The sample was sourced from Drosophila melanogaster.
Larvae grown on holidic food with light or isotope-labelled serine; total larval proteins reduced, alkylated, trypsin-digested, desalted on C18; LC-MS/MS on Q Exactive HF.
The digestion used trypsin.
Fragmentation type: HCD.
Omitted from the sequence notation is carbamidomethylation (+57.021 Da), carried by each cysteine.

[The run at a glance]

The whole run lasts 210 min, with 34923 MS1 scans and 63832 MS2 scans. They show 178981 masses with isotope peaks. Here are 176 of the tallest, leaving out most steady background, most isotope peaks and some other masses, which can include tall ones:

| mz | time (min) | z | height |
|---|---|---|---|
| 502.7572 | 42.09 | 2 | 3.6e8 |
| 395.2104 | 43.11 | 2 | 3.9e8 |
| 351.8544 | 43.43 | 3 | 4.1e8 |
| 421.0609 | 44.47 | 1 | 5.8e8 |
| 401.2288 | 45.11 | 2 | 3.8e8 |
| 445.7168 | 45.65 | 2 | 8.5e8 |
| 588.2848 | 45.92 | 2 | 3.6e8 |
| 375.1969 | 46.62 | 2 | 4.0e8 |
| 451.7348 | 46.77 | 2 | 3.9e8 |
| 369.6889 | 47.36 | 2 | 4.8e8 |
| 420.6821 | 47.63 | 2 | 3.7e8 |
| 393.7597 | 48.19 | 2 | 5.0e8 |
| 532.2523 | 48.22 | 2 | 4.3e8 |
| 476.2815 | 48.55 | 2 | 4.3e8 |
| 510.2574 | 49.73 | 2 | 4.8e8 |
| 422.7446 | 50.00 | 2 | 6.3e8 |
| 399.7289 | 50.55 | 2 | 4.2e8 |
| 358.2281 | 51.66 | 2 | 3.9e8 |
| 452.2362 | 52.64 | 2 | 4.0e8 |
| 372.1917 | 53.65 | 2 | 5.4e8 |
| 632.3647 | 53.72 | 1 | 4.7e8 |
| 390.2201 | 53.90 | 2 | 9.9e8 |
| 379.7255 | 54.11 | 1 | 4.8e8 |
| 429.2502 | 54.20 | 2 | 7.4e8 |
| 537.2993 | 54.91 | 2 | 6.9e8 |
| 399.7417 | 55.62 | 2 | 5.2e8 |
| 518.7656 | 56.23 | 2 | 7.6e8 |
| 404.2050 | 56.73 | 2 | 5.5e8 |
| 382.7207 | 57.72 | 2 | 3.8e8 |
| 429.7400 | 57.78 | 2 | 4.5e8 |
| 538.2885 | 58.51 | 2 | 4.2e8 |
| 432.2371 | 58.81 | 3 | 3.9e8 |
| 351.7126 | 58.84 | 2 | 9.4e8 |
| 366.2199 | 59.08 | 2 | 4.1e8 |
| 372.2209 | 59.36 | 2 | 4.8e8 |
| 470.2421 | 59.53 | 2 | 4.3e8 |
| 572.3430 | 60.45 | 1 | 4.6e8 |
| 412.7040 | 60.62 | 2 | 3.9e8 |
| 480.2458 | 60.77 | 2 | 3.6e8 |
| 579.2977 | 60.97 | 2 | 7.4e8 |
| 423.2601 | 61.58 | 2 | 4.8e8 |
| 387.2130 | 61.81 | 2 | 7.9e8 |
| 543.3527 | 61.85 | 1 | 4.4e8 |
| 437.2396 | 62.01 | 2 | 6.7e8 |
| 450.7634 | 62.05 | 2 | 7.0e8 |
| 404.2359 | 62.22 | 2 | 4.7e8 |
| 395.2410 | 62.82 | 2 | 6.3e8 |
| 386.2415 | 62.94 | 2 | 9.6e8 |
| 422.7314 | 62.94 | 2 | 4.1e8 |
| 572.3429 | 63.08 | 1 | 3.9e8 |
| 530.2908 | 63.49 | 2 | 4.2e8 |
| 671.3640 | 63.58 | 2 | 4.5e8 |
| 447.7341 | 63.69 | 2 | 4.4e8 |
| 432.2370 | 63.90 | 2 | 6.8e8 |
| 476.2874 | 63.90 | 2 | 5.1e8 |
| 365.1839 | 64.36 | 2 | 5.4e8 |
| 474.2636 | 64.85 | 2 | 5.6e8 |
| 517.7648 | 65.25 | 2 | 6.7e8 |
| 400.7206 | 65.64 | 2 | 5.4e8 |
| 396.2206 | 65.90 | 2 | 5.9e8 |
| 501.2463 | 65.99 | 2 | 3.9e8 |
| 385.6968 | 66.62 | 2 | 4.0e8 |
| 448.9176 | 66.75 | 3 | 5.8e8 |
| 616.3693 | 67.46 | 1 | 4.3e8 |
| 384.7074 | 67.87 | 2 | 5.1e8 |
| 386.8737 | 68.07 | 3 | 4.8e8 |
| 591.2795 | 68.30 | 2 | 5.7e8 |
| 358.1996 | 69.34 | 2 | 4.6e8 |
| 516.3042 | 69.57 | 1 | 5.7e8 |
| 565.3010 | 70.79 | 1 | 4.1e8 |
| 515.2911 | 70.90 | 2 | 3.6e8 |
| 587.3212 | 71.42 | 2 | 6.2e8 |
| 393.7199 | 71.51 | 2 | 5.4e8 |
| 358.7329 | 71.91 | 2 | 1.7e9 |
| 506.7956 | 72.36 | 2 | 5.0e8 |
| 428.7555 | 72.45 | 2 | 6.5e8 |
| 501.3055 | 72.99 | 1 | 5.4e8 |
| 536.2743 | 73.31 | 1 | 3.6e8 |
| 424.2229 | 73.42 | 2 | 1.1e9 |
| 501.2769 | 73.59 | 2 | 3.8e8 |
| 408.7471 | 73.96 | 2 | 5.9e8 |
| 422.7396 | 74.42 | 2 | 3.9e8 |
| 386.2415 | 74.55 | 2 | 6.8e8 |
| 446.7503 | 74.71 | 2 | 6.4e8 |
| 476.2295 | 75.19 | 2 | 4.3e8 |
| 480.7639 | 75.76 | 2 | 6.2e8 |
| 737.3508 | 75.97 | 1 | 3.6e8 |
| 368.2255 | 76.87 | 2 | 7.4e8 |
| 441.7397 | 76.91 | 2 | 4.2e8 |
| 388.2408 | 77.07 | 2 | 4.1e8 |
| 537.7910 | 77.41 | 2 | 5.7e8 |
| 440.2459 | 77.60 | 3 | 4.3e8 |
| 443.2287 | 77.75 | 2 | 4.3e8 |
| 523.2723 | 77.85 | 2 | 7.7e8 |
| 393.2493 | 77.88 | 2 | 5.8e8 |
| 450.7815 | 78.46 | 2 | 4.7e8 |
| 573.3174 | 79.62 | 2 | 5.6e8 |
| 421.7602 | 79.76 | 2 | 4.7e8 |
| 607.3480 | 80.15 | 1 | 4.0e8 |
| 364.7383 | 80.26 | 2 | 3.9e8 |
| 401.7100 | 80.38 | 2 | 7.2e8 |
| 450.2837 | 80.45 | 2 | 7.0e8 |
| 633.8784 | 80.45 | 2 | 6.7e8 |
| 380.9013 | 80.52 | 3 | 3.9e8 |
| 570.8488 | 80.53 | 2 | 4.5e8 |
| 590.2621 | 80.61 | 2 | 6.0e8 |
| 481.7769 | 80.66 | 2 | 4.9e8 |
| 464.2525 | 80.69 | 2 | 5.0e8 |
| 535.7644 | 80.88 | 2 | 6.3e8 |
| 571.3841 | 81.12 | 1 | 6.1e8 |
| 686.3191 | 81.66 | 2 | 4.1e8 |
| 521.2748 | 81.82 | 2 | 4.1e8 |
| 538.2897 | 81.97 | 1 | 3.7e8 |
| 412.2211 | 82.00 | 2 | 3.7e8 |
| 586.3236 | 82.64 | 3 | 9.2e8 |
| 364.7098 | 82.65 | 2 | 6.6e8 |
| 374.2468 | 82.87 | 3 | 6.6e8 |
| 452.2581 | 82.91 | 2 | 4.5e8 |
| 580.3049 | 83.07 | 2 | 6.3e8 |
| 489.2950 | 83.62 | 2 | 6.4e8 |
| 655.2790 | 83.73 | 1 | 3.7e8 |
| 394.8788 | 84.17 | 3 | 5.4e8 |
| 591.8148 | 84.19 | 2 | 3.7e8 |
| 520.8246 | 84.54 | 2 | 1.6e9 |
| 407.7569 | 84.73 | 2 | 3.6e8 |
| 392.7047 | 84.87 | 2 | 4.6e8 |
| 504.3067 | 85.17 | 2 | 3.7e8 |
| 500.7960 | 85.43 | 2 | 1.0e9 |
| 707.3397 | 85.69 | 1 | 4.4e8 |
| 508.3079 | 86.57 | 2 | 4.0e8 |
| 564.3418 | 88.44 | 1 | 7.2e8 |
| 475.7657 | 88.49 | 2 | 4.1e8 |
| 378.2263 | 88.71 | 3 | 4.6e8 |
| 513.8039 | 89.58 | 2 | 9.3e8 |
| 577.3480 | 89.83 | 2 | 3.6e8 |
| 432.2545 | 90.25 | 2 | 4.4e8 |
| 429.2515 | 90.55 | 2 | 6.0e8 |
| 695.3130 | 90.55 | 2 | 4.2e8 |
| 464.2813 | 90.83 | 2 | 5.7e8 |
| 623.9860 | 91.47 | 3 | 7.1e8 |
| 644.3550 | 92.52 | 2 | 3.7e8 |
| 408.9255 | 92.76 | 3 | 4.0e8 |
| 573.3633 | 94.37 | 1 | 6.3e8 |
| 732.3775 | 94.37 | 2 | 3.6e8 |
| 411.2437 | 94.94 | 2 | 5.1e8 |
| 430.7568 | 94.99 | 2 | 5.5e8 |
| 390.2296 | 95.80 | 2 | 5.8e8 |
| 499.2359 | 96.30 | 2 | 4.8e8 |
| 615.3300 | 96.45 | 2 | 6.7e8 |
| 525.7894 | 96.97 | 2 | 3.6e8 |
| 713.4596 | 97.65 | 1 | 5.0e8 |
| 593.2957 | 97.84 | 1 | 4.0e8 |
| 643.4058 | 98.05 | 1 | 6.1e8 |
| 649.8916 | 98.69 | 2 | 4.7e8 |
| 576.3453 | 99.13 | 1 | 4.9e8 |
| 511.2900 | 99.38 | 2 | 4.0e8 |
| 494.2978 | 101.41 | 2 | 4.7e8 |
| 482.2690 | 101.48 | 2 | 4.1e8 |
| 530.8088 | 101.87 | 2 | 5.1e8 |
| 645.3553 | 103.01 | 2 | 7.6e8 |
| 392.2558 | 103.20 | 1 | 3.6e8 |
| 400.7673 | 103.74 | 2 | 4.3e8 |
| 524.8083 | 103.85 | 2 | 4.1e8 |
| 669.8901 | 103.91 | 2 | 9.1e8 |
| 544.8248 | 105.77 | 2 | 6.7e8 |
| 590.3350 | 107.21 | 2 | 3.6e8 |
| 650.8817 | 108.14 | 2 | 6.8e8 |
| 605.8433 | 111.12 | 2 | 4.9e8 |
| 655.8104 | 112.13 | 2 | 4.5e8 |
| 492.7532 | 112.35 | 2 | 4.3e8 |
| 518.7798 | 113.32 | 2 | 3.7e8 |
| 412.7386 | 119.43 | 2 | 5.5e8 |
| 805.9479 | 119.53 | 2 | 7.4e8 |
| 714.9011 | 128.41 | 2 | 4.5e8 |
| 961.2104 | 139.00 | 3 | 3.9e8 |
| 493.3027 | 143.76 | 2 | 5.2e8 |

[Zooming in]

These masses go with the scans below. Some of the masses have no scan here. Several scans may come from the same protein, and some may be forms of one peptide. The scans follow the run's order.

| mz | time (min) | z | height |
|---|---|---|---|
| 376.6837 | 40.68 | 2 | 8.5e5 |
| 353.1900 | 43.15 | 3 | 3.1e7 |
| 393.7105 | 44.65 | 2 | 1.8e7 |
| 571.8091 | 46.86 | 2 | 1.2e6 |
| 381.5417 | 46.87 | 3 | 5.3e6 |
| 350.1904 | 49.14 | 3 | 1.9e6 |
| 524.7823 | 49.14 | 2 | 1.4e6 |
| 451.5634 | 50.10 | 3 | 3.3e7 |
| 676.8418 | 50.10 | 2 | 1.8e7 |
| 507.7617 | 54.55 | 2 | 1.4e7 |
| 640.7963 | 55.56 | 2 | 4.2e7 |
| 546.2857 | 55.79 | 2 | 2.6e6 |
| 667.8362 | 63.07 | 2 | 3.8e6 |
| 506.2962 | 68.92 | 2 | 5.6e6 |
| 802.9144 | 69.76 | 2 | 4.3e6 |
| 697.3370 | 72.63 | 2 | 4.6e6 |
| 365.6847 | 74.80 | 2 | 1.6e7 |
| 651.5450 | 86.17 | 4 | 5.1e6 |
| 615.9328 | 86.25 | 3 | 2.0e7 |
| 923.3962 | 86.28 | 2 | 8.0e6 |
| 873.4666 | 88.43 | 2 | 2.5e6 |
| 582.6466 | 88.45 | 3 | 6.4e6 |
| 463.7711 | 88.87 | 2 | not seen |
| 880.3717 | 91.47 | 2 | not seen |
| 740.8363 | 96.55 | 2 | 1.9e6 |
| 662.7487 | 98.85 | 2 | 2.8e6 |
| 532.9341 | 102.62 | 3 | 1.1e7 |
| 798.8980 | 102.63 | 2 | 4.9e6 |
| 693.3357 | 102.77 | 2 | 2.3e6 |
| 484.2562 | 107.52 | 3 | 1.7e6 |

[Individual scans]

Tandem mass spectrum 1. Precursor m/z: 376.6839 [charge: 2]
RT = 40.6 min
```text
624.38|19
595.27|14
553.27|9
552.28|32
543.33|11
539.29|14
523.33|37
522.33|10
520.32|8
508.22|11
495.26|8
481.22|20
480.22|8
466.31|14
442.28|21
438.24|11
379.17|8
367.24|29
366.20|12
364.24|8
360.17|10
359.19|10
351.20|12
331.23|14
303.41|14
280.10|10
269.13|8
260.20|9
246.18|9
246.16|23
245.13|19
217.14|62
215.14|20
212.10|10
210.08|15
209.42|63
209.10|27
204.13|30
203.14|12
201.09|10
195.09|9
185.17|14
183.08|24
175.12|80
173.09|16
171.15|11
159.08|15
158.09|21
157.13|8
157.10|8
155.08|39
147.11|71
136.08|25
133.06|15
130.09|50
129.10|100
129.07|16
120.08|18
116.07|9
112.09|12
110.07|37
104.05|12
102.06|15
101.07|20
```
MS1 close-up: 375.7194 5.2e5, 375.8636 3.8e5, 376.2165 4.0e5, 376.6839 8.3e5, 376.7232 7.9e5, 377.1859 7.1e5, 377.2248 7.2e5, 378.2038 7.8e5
Best match: EAGGSFGK, probability 99%
Fragment ions:
147.11,y1
204.13,y2
351.20,y3
438.24,y4
495.26,y5
552.28,y6
201.09,b2
129.10,y1-H2O
130.09,y1-NH3
183.08,b2-H2O
102.06,a1
173.09,a2
120.08,Imm-F

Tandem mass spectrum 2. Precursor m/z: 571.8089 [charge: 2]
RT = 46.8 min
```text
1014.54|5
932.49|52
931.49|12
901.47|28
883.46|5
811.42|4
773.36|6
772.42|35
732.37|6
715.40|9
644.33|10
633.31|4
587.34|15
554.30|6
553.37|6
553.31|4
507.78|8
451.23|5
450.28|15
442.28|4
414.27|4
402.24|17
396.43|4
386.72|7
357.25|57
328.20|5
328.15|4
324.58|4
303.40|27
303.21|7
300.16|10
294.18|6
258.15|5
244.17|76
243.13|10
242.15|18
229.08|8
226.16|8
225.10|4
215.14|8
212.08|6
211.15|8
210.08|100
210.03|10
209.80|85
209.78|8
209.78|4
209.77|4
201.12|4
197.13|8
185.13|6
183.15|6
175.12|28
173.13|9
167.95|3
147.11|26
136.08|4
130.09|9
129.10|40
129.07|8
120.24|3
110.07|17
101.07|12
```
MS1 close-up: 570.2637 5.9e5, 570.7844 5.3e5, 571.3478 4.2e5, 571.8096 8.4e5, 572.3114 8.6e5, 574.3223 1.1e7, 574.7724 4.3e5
Best match: GALEGQHFRK, probability 99%
Fragment ions:
147.11,y1
303.21,y2
450.28,y3
587.34,y4
715.40,y5
772.42,y6
386.72,y6++
901.47,y7
451.23,y7++
1014.54,y8
507.78,y8++
129.07,b2
242.15,b3
129.10,y1-H2O
130.09,y1-NH3
883.46,y7-H2O
101.07,a2
300.16,int. LEG
110.07,Imm-H

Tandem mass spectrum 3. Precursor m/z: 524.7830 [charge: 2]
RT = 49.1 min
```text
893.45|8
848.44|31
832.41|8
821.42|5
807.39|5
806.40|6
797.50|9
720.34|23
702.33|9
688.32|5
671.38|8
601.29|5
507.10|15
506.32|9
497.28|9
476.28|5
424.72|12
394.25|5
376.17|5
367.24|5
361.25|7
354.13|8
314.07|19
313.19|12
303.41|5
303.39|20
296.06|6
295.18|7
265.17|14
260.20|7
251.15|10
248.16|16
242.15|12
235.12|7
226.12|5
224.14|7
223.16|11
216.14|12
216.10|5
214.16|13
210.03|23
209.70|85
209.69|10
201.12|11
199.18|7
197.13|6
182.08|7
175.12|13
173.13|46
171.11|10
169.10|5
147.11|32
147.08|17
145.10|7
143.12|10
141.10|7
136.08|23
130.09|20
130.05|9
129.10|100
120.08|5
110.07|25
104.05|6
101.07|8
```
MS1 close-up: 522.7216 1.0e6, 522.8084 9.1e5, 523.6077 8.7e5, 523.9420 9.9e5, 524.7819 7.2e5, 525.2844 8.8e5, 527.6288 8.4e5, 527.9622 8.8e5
Best match: SLKEDDITK, probability 99%
Fragment ions:
147.11,y1
248.16,y2
361.25,y3
476.28,y4
720.34,y6
848.44,y7
424.72,y7++
201.12,b2
688.32,b6
129.10,y1-H2O
130.09,y1-NH3
702.33,y6-H2O
173.13,a2

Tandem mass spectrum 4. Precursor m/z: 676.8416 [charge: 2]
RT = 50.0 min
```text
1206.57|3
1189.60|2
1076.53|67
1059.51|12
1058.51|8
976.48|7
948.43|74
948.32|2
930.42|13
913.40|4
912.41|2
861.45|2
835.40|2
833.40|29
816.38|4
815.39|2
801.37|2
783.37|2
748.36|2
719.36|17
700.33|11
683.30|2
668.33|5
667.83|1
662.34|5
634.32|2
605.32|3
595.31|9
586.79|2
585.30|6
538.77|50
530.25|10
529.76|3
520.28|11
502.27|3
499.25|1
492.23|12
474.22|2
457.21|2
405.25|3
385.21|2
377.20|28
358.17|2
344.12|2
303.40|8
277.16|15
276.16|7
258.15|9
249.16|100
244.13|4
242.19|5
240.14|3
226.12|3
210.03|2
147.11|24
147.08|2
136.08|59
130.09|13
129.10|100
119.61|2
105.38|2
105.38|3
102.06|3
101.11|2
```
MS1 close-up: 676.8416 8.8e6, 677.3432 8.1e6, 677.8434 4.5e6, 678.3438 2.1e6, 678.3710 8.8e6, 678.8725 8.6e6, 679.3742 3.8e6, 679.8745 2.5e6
Best match: YIKDNGGIDTEK, probability 99%
Fragment ions:
147.11,y1
276.16,y2
377.20,y3
492.23,y4
605.32,y5
662.34,y6
719.36,y7
833.40,y8
948.43,y9
1076.53,y10
538.77,y10++
1189.60,y11
595.31,y11++
277.16,b2
405.25,b3
520.28,b4
634.32,b5
748.36,b7
861.45,b8
976.48,b9
1206.57,b11
129.10,y1-H2O
130.09,y1-NH3
258.15,y2-H2O
474.22,y4-H2O
815.39,y8-H2O
816.38,y8-NH3
930.42,y9-H2O
1058.51,y10-H2O
529.76,y10-H2O++
586.79,y11-NH3++
502.27,b4-H2O
1059.51,b10-H2O
249.16,a2
667.83,prec-H2O++
668.33,prec-NH3++
242.19,int. IK
244.13,int. KD
344.12,int. DNGG
358.17,int. KDN
101.11,Imm-K
102.06,Imm-E
136.08,Imm-Y

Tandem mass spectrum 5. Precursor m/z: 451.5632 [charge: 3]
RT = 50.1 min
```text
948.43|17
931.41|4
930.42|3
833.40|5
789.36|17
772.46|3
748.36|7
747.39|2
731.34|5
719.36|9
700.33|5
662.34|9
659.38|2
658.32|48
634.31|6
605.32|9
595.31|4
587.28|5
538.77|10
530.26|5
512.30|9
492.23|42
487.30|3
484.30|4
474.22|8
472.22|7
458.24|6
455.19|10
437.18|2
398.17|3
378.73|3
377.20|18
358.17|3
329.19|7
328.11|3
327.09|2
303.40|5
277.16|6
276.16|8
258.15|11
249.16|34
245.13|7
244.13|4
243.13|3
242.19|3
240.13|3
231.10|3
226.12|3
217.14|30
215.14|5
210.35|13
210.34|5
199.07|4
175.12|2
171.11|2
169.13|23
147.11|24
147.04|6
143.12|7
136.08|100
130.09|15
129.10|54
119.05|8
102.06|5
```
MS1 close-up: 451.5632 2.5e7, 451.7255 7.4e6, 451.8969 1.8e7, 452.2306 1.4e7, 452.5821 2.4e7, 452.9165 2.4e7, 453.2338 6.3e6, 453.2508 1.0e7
The same neutral mass as scan 4, at another charge and at about the same time. Shared peaks include that scan's y4, y5, y6, y7, y8, y9, y10++ and y11++.
Best match: YIKDNGGIDTEK, probability 99%
Fragment ions:
147.11,y1
276.16,y2
377.20,y3
492.23,y4
605.32,y5
662.34,y6
719.36,y7
833.40,y8
948.43,y9
538.77,y10++
595.31,y11++
277.16,b2
748.36,b7
129.10,y1-H2O
130.09,y1-NH3
258.15,y2-H2O
474.22,y4-H2O
930.42,y9-H2O
931.41,y9-NH3
731.34,b7-NH3
530.26,b10-H2O++
249.16,a2
143.12,int. GI-CO
171.11,int. GI
231.10,int. TE
242.19,int. IK
244.13,int. KD
358.17,int. KDN
102.06,Imm-E
136.08,Imm-Y

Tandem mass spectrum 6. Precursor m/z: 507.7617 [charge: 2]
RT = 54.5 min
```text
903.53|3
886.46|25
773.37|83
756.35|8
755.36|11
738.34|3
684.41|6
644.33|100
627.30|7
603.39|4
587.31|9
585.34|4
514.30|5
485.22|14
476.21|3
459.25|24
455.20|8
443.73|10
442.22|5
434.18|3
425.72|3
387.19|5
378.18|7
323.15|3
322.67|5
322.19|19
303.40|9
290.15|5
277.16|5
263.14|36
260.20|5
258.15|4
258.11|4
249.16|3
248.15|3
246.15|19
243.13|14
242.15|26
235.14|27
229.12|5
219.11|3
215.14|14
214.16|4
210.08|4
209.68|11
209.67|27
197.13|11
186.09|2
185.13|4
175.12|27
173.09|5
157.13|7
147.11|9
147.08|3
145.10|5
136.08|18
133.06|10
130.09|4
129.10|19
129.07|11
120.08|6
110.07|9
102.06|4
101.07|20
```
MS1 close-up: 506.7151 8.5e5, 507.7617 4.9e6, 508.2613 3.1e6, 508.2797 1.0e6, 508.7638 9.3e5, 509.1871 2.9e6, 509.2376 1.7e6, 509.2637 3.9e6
Against scan 2, this peptide measures about 128.09 Da lighter. Recurring here: scan 2's b2 and b3. Moved by the same mass: scan 2's y2 to 175.12 (y1 here), y3 to 322.19 (y2 here), y4 to 459.25 (y3 here), y5 to 587.31 (y4 here), y6 to 644.33 (y5 here).
Best match: GALEGQHFR, probability 99%
Fragment ions:
175.12,y1
322.19,y2
459.25,y3
587.31,y4
644.33,y5
322.67,y5++
773.37,y6
387.19,y6++
886.46,y7
443.73,y7++
129.07,b2
242.15,b3
442.22,y3-NH3
627.30,y5-NH3
755.36,y6-H2O
378.18,y6-H2O++
101.07,a2
214.16,a3
157.13,int. AL-CO
185.13,int. AL
186.09,int. GQ
215.14,int. LE-CO
243.13,int. LE
323.15,int. GQH
102.06,Imm-E
110.07,Imm-H
120.08,Imm-F

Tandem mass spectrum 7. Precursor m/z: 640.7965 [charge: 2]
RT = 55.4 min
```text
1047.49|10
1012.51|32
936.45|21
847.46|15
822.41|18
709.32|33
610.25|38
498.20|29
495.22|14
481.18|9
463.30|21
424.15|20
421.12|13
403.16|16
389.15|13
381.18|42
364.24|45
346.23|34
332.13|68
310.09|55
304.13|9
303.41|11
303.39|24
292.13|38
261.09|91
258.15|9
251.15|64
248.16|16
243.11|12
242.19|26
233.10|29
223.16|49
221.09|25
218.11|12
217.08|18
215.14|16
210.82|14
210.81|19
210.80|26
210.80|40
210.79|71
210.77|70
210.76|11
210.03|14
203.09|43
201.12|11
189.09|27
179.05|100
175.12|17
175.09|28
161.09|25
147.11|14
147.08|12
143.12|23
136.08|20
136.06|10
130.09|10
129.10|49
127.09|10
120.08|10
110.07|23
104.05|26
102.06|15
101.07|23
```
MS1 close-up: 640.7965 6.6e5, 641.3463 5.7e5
Best match: SEQNLVDCSTK, probability 90%
Fragment ions:
147.11,y1
248.16,y2
495.22,y4
610.25,y5
709.32,y6
822.41,y7
936.45,y8
217.08,b2
129.10,y1-H2O
130.09,y1-NH3
1047.49,y9-NH3
189.09,a2
101.07,Imm-Q
102.06,Imm-E

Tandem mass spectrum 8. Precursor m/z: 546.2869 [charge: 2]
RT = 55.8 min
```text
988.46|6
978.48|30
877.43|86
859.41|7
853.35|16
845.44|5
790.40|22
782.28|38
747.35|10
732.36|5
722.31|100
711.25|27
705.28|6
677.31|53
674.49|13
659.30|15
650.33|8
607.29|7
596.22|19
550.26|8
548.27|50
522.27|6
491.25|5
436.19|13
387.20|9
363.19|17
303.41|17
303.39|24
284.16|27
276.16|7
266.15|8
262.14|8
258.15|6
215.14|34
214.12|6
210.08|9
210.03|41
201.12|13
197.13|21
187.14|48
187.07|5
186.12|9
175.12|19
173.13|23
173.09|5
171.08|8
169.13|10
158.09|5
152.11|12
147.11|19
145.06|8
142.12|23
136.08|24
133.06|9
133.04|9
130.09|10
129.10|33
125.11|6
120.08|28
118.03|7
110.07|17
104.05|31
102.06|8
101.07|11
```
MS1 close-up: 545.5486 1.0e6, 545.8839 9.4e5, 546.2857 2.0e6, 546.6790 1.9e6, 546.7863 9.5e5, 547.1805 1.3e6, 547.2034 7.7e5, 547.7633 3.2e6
Best match: LTSLEGGATDK, probability 99%
Fragment ions:
147.11,y1
262.14,y2
363.19,y3
491.25,y5
548.27,y6
677.31,y7
790.40,y8
877.43,y9
978.48,y10
215.14,b2
129.10,y1-H2O
130.09,y1-NH3
659.30,y7-H2O
859.41,y9-H2O
197.13,b2-H2O
284.16,b3-H2O
187.14,a2
102.06,Imm-E

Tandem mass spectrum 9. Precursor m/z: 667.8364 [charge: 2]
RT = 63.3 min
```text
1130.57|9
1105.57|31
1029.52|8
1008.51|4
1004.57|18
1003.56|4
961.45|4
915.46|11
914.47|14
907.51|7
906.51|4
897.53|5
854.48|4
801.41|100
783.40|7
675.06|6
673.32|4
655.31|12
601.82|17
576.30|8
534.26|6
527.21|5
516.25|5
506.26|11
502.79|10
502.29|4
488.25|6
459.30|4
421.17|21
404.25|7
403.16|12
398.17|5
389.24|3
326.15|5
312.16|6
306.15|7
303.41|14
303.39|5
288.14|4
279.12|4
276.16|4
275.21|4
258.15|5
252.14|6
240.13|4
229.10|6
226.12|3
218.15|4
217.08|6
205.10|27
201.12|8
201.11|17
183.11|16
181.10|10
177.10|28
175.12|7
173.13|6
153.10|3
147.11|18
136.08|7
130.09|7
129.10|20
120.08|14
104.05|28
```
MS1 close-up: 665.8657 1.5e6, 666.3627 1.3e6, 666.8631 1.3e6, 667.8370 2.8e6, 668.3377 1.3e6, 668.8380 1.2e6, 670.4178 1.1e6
Best match: GFTDIPQGDEKK, probability 99%
Fragment ions:
147.11,y1
275.21,y2
404.25,y3
576.30,y5
801.41,y7
1029.52,y9
1130.57,y10
205.10,b2
306.15,b3
421.17,b4
534.26,b5
129.10,y1-H2O
130.09,y1-NH3
783.40,y7-H2O
506.26,y9-H2O++
288.14,b3-H2O
403.16,b4-H2O
516.25,b5-H2O
177.10,a2
217.08,int. TD
226.12,int. PQ
240.13,int. EK-H2O
258.15,int. EK
398.17,int. PQGD
527.21,int. PQGDE
655.31,int. PQGDEK
120.08,Imm-F

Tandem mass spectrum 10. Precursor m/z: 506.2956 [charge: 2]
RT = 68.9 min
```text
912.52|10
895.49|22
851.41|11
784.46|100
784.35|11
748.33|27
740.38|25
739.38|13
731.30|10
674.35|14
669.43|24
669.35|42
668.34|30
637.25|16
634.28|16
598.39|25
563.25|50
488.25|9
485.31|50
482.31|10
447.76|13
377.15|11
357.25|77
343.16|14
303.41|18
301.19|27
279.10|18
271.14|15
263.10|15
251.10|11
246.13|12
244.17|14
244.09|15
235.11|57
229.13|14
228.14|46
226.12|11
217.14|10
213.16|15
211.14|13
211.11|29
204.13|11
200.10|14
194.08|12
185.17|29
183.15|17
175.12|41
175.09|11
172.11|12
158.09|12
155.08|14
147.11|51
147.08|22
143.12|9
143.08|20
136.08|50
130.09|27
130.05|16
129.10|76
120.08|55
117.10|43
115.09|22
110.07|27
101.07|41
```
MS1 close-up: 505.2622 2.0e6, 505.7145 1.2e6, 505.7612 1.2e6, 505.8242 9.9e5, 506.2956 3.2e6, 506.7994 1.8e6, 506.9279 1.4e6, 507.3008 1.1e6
Best match: VQDAIGAPIK, probability 99%
Fragment ions:
147.11,y1
357.25,y3
485.31,y5
598.39,y6
669.43,y7
784.46,y8
912.52,y9
228.14,b2
343.16,b3
129.10,y1-H2O
130.09,y1-NH3
895.49,y9-NH3
447.76,y9-H2O++
211.11,b2-NH3
226.12,int. GAP
101.07,Imm-Q

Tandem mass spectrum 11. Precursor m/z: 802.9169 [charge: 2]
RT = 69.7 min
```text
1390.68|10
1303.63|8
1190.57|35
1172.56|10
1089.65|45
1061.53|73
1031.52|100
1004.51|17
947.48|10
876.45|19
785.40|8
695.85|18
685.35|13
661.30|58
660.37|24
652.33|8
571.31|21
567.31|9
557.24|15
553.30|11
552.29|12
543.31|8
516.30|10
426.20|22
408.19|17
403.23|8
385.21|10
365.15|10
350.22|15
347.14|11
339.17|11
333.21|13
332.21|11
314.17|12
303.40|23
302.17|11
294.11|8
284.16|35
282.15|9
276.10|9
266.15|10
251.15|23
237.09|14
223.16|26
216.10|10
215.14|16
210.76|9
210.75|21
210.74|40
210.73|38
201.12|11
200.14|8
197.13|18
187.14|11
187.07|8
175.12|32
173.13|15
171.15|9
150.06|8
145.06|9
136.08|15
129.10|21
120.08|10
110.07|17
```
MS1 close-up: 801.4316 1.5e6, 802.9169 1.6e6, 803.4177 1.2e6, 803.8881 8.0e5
Against scan 8, the neutral mass is about 513.26 Da heavier. Shared peaks include scan 8's b2. Shifted by that mass: that scan's y1 to 660.37 (y5 here), y3 to 876.45 (y7 here), y5 to 1004.51 (y9 here), y6 to 1061.53 (y10 here), y7 to 1190.57 (y11 here).
Best match: LTSLEGGATDKELDR, probability 99%
Fragment ions:
175.12,y1
403.23,y3
660.37,y5
876.45,y7
947.48,y8
1004.51,y9
1061.53,y10
1190.57,y11
652.33,y12++
1390.68,y13
695.85,y13++
215.14,b2
302.17,b3
1172.56,y11-H2O
197.13,b2-H2O
284.16,b3-H2O
187.14,a2

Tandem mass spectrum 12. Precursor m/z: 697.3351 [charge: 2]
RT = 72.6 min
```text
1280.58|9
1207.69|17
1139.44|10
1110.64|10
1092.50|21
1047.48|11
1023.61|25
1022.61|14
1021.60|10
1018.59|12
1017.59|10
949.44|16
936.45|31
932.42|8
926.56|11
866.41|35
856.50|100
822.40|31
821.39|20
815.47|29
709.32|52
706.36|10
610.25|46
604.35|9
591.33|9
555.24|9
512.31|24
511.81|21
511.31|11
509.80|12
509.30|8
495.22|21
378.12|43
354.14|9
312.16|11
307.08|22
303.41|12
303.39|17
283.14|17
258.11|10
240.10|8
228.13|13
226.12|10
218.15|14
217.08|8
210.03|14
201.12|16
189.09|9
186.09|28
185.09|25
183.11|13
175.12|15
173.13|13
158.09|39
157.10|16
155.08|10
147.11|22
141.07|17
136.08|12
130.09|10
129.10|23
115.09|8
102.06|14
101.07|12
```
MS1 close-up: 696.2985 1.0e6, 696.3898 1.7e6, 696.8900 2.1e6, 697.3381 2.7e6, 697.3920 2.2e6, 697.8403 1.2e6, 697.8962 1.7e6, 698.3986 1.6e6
Against scan 7, the neutral mass is about 113.08 Da heavier. Recurring here: scan 7's y1, y4, y5, y6, y7 and y8.
Best match: LSEQNLVDCSTK, probability 99%
Fragment ions:
147.11,y1
495.22,y4
610.25,y5
709.32,y6
822.40,y7
936.45,y8
1280.58,y11
201.12,b2
129.10,y1-H2O
130.09,y1-NH3
1047.48,y9-NH3
183.11,b2-H2O
312.16,b3-H2O
555.24,b5-NH3
173.13,a2
101.07,Imm-Q
102.06,Imm-E

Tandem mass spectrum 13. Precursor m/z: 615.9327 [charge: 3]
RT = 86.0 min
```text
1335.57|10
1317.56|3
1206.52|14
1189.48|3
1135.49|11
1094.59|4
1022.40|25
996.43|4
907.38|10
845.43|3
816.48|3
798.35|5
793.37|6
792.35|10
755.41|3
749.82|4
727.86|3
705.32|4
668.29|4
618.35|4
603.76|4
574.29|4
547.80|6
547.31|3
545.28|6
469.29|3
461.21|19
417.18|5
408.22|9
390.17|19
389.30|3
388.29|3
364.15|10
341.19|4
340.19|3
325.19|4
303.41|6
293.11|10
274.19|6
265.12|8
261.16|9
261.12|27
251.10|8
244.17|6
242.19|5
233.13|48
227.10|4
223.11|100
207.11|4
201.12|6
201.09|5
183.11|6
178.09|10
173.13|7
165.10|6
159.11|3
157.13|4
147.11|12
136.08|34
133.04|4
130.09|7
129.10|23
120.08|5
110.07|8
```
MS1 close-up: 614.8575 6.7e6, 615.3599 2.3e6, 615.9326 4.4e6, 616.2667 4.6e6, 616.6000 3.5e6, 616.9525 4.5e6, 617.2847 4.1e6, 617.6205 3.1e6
Best match: SYPYEAIDDSCHFNK, probability 99%
Fragment ions:
147.11,y1
261.16,y2
408.22,y3
545.28,y4
705.32,y5
792.35,y6
907.38,y7
1022.40,y8
1135.49,y9
1206.52,y10
603.76,y10++
1335.57,y11
668.29,y11++
749.82,y12++
798.35,y13++
251.10,b2
129.10,y1-H2O
130.09,y1-NH3
1317.56,y11-H2O
223.11,a2
201.09,int. EA
233.13,int. YP-CO
261.12,int. YP
265.12,int. YE-CO
293.11,int. YE
364.15,int. YEA
390.17,int. PYE
461.21,int. PYEA
574.29,int. PYEAI
110.07,Imm-H
120.08,Imm-F
133.04,Imm-C(cam)
136.08,Imm-Y

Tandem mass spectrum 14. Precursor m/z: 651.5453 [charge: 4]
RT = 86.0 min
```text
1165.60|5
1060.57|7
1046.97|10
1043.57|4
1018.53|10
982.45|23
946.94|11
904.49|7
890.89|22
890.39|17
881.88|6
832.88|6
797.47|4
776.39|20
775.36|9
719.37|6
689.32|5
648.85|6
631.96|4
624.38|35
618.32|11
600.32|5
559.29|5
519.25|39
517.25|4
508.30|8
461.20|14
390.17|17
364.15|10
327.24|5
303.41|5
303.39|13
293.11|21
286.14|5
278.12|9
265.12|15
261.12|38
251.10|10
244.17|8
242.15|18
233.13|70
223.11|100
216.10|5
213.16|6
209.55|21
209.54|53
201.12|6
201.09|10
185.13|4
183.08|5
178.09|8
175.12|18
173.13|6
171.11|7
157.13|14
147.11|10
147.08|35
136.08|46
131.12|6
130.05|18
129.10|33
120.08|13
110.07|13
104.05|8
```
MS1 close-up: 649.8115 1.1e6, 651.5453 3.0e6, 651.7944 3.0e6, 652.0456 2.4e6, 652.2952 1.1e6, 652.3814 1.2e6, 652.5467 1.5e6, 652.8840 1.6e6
Against scan 13, this peptide measures about 757.38 Da heavier. The peaks in common include that scan's b2. Moved by the same mass, divided by the ion's charge: that scan's y1 to 904.49 (y9 here), y2 to 1018.53 (y10 here), y3 to 1165.60 (y11 here), y10++ to 982.45 (y18++ here), y11++ to 1046.97 (y19++ here).
Best match: SYPYEAIDDSCHFNKGTVGATDR, probability 99%
Fragment ions:
175.12,y1
519.25,y5
618.32,y6
719.37,y7
776.39,y8
904.49,y9
1018.53,y10
1165.60,y11
775.36,y14++
517.25,y14+++
832.88,y15++
890.39,y16++
946.94,y17++
982.45,y18++
1046.97,y19++
251.10,b2
881.88,y16-NH3++
223.11,a2
364.15,int. YEA
390.17,int. PYE
461.20,int. PYEA
689.32,int. PYEAID
110.07,Imm-H
120.08,Imm-F
136.08,Imm-Y
890.89,y16++ isotope

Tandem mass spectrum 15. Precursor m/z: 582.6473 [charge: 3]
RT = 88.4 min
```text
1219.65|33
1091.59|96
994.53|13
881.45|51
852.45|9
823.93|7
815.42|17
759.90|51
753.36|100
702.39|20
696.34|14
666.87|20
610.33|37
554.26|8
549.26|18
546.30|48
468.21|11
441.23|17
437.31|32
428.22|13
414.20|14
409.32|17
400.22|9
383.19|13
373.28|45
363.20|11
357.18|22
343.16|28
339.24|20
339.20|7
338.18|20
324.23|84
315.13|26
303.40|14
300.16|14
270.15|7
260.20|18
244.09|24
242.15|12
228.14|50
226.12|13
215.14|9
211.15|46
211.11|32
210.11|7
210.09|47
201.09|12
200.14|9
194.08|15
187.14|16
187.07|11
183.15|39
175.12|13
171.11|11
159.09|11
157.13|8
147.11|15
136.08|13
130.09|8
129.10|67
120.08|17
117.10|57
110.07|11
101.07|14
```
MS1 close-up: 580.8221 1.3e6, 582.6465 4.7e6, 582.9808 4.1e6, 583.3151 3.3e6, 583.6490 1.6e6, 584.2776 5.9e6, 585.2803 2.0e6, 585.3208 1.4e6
Against scan 10, this peptide measures about 734.34 Da heavier. The peaks in common include scan 10's b2 and b3. Moved by the same mass: that scan's y1 to 881.45 (y8 here), y3 to 1091.59 (y10 here), y5 to 1219.65 (y12 here).
Best match: VQDAIGAPIKGFGETSR, probability 99%
Fragment ions:
175.12,y1
363.20,y3
549.26,y5
696.34,y6
753.36,y7
881.45,y8
441.23,y8++
994.53,y9
1091.59,y10
546.30,y10++
1219.65,y12
610.33,y12++
666.87,y13++
702.39,y14++
759.90,y15++
823.93,y16++
228.14,b2
343.16,b3
414.20,b4
815.42,y16-NH3++
211.11,b2-NH3
200.14,a2
171.11,int. IG
183.15,int. PI-CO
187.07,int. DA
211.15,int. PI
226.12,int. GAP
242.15,int. AIG
244.09,int. QD
300.16,int. DAI
315.13,int. QDA
339.20,int. IGAP
339.24,int. PIK
357.18,int. DAIG
428.22,int. QDAI
101.07,Imm-Q
120.08,Imm-F

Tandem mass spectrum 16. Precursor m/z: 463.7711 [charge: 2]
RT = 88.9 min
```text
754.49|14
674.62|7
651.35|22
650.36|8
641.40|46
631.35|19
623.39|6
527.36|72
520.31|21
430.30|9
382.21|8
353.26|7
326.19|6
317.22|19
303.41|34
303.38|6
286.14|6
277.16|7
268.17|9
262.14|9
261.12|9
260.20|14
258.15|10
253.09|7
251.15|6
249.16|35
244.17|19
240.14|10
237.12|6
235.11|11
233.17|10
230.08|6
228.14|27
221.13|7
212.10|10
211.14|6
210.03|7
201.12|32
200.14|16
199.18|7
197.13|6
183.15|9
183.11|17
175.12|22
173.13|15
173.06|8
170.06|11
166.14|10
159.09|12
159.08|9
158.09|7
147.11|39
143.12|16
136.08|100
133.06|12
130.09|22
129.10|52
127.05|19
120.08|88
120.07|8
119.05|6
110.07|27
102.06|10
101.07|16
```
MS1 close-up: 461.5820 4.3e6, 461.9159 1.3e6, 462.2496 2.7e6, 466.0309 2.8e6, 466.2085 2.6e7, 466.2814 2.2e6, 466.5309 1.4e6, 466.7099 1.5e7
Best match: GDINPLGIK, probability 99%
Fragment ions:
147.11,y1
260.20,y2
317.22,y3
430.30,y4
527.36,y5
641.40,y6
754.49,y7
173.06,b2
286.14,b3
129.10,y1-H2O
130.09,y1-NH3
258.15,a3
268.17,int. PLG
382.21,int. NPLG

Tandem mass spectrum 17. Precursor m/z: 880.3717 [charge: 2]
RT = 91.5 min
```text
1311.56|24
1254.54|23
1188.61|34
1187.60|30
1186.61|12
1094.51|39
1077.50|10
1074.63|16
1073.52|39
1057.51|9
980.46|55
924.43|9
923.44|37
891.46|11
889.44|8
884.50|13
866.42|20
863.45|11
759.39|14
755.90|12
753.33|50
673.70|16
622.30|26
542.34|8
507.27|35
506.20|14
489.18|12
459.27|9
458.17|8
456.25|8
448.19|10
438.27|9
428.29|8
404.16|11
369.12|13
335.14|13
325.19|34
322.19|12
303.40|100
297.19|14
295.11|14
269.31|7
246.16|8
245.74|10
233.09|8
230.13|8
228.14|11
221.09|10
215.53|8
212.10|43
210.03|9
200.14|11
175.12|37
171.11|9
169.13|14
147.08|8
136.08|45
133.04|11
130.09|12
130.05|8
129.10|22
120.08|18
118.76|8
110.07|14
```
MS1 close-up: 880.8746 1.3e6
Best match: YGNNGCNGGLMDNAFR, probability 99%
Fragment ions:
175.12,y1
322.19,y2
507.27,y4
622.30,y5
753.33,y6
866.42,y7
923.44,y8
980.46,y9
1094.51,y10
1254.54,y11
1311.56,y12
221.09,b2
335.14,b3
506.20,b5
489.18,b5-NH3
171.11,int. GL
228.14,int. GGL
448.19,int. DNAF
120.08,Imm-F
133.04,Imm-C(cam)
136.08,Imm-Y

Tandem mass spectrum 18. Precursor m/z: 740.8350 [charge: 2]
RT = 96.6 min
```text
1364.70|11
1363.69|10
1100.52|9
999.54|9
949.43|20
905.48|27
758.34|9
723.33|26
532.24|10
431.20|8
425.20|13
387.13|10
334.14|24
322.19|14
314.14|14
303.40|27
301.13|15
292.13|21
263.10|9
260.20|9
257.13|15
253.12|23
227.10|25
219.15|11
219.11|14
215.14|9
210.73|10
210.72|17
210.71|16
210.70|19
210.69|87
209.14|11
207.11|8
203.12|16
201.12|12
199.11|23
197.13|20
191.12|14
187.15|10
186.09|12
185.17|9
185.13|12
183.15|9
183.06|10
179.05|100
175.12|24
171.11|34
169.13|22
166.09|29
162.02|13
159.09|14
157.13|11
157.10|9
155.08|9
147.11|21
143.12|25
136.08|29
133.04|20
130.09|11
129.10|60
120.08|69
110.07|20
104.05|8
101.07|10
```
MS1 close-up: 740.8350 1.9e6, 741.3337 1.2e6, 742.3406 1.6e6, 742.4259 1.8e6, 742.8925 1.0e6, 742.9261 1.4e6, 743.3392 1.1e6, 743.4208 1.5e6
Best match: AFDPTPEPASAGSSF, probability 99%
Fragment ions:
166.09,y1
253.12,y2
723.33,y8
949.43,y10
219.11,b2
334.14,b3
431.20,b4
532.24,b5
758.34,b7
191.12,a2
120.08,Imm-F

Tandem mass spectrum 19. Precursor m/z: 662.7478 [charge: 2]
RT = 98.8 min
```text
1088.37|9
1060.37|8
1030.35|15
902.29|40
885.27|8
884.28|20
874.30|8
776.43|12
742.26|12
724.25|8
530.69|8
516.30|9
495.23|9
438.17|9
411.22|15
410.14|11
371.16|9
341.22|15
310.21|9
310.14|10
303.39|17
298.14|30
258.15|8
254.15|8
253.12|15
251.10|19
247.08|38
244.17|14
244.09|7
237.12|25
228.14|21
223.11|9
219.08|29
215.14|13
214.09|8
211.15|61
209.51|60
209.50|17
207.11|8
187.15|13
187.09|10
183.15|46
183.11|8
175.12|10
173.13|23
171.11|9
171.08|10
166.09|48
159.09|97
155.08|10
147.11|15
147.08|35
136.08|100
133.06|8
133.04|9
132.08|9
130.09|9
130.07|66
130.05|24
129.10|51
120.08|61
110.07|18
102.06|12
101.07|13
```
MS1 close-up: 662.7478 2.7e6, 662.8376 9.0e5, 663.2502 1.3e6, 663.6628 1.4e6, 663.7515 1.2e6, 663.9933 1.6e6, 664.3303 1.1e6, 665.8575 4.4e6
Best match: DQGHCGSCWAF, probability 99%
Fragment ions:
166.09,y1
237.12,y2
244.09,b2
438.17,b4
742.26,b7
902.29,b8
1088.37,b9
724.25,b7-H2O
884.28,b8-H2O
874.30,a8
1060.37,a9
101.07,Imm-Q
110.07,Imm-H
120.08,Imm-F
133.04,Imm-C(cam)
159.09,Imm-W

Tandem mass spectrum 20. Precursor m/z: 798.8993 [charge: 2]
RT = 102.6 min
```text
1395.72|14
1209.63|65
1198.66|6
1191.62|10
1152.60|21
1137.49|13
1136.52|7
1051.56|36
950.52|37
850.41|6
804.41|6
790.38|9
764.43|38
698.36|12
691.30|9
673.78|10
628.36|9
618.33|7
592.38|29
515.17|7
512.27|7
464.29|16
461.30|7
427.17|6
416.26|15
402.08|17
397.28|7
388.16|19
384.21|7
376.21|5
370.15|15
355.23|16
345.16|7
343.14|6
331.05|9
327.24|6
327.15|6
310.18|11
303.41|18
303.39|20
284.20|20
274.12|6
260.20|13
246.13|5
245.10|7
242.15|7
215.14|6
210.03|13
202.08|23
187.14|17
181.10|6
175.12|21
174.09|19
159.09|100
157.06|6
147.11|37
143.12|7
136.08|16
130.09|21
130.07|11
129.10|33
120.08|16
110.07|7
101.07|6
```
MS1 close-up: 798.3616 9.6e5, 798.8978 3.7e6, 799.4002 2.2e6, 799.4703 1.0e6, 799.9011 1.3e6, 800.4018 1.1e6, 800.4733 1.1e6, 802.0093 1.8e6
Best match: NSWGTTWGDKGFIK, probability 99%
Fragment ions:
147.11,y1
260.20,y2
464.29,y4
592.38,y5
764.43,y7
950.52,y8
1051.56,y9
1152.60,y10
1209.63,y11
1395.72,y12
698.36,y12++
202.08,b2
388.16,b3
129.10,y1-H2O
130.09,y1-NH3
1191.62,y11-H2O
370.15,b3-H2O
427.17,b4-H2O
174.09,a2
790.38,prec-NH3++
246.13,int. SW-CO
274.12,int. SW
327.15,int. WGT-H2O
345.16,int. WGT
120.08,Imm-F
159.09,Imm-W

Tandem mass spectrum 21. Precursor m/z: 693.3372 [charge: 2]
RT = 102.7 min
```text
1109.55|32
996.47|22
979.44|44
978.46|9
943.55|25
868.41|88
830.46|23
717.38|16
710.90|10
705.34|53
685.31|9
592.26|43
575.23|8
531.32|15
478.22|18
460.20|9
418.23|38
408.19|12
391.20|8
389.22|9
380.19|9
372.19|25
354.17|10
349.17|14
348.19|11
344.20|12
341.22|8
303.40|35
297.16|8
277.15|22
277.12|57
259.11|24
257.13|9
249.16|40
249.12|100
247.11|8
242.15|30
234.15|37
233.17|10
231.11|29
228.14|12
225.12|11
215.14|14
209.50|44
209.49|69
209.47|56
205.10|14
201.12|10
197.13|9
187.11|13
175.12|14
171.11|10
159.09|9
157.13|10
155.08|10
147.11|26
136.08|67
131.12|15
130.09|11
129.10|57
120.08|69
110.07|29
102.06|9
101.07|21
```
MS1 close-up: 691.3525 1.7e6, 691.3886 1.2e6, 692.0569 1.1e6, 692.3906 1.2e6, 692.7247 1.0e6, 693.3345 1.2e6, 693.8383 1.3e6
Best match: EFLQYLNEDSK, probability 99%
Fragment ions:
147.11,y1
234.15,y2
349.17,y3
478.22,y4
592.26,y5
705.34,y6
868.41,y7
996.47,y8
1109.55,y9
277.12,b2
129.10,y1-H2O
130.09,y1-NH3
460.20,y4-H2O
575.23,y5-NH3
978.46,y8-H2O
979.44,y8-NH3
259.11,b2-H2O
372.19,b3-H2O
102.06,a1
249.12,a2
228.14,int. LN
242.15,int. LQ
249.16,int. YL-CO
277.15,int. YL
389.22,int. FLQ
391.20,int. YLN
101.07,Imm-Q
120.08,Imm-F
136.08,Imm-Y

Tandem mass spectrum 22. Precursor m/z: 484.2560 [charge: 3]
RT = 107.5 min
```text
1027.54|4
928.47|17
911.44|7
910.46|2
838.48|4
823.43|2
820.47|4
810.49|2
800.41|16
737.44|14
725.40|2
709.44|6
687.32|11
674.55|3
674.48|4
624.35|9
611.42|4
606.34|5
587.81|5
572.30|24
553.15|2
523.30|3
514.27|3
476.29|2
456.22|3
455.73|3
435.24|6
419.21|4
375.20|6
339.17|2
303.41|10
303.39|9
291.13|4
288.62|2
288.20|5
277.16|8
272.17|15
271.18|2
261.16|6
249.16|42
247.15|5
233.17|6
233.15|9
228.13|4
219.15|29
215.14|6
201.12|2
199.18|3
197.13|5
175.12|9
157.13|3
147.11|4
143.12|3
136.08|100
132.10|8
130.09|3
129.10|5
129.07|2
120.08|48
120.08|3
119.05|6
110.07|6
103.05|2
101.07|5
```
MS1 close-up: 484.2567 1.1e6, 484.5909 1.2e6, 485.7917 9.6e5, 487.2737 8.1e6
Best match: YLFVQLDHYPR, probability 99%
Fragment ions:
175.12,y1
272.17,y2
435.24,y3
572.30,y4
687.32,y5
800.41,y6
928.47,y7
1027.54,y8
514.27,y8++
587.81,y9++
277.16,b2
910.46,y7-H2O
911.44,y7-NH3
455.73,y7-H2O++
456.22,y7-NH3++
249.16,a2
219.15,int. FV-CO
228.13,int. VQ
233.17,int. LF-CO
247.15,int. FV
261.16,int. LF
375.20,int. FVQ
101.07,Imm-Q
110.07,Imm-H
120.08,Imm-F
136.08,Imm-Y

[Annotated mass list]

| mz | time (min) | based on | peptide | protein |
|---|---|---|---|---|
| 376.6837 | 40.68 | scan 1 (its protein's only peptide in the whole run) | EAGGSFGK | ATP synthase F1 subunit epsilon (E1JGT3) (rests on one peptide) |
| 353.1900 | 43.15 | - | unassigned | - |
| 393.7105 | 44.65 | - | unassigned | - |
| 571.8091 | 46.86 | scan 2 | GALEGQHFRK | CtsL1 |
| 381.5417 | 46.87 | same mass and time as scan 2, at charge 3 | GALEGQHFRK | CtsL1 |
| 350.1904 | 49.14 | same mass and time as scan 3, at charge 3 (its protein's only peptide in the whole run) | SLKEDDITK | sta (rests on one peptide) |
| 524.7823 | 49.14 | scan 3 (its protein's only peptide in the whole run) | SLKEDDITK | sta (rests on one peptide) |
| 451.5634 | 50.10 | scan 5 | YIKDNGGIDTEK | CtsL1 |
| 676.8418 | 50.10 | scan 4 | YIKDNGGIDTEK | CtsL1 |
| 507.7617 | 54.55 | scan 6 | GALEGQHFR | CtsL1 |
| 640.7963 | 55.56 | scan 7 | SEQNLVDCSTK | CtsL1 |
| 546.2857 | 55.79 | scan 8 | LTSLEGGATDK | Mitochondrial nucleoid factor 1 (A0A6H2EGA2) |
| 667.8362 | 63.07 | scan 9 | GFTDIPQGDEKK | CtsL1 |
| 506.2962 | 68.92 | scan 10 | VQDAIGAPIK | Mitochondrial import inner membrane translocase subunit Tim21 (Q9VMR0) |
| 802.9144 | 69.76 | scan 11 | LTSLEGGATDKELDR | Mitochondrial nucleoid factor 1 (A0A6H2EGA2) |
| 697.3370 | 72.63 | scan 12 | LSEQNLVDCSTK | CtsL1 |
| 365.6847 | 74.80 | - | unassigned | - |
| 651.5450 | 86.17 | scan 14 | SYPYEAIDDSCHFNKGTVGATDR | CtsL1 |
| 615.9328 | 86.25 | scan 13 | SYPYEAIDDSCHFNK | CtsL1 |
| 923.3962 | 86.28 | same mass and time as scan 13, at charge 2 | SYPYEAIDDSCHFNK | CtsL1 |
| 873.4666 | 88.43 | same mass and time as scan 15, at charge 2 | VQDAIGAPIKGFGETSR | Mitochondrial import inner membrane translocase subunit Tim21 (Q9VMR0) |
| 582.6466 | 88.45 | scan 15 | VQDAIGAPIKGFGETSR | Mitochondrial import inner membrane translocase subunit Tim21 (Q9VMR0) |
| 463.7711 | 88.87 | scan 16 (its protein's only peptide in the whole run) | GDINPLGIK | GH22160p (Q9VC40) (rests on one peptide) |
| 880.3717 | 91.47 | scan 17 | YGNNGCNGGLMDNAFR | CtsL1 |
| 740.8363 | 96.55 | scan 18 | AFDPTPEPASAGSSF | Mitochondrial import inner membrane translocase subunit Tim21 (Q9VMR0) |
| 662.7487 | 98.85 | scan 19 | DQGHCGSCWAF | CtsL1 |
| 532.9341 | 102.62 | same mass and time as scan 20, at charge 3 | NSWGTTWGDKGFIK | CtsL1 |
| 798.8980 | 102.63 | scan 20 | NSWGTTWGDKGFIK | CtsL1 |
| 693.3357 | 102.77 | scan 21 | EFLQYLNEDSK | Mitochondrial nucleoid factor 1 (A0A6H2EGA2) |
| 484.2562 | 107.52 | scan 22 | YLFVQLDHYPR | Mitochondrial import inner membrane translocase subunit Tim21 (Q9VMR0) |

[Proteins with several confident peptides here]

- Scans 2, 4, 5, 6, 7, 9, 12, 13, 14, 17, 19 and 20: 11 peptides of Cathepsin L1 (CtsL1, Q95029). These scans cover residues 171-181, 185-194, 201-275 and 338-351 of its 371 residues.
- Scans 8, 11 and 21: 3 peptides of Mitochondrial nucleoid factor 1 (Dmel\CG46459, A0A6H2EGA2). These scans cover residues 37-51 and 91-101 of its 104 residues.
- Scans 10, 15, 18 and 22: 4 peptides of Mitochondrial import inner membrane translocase subunit Tim21 (Dmel\CG7382, Q9VMR0). These scans cover residues 123-139, 190-200 and 210-224 of its 236 residues.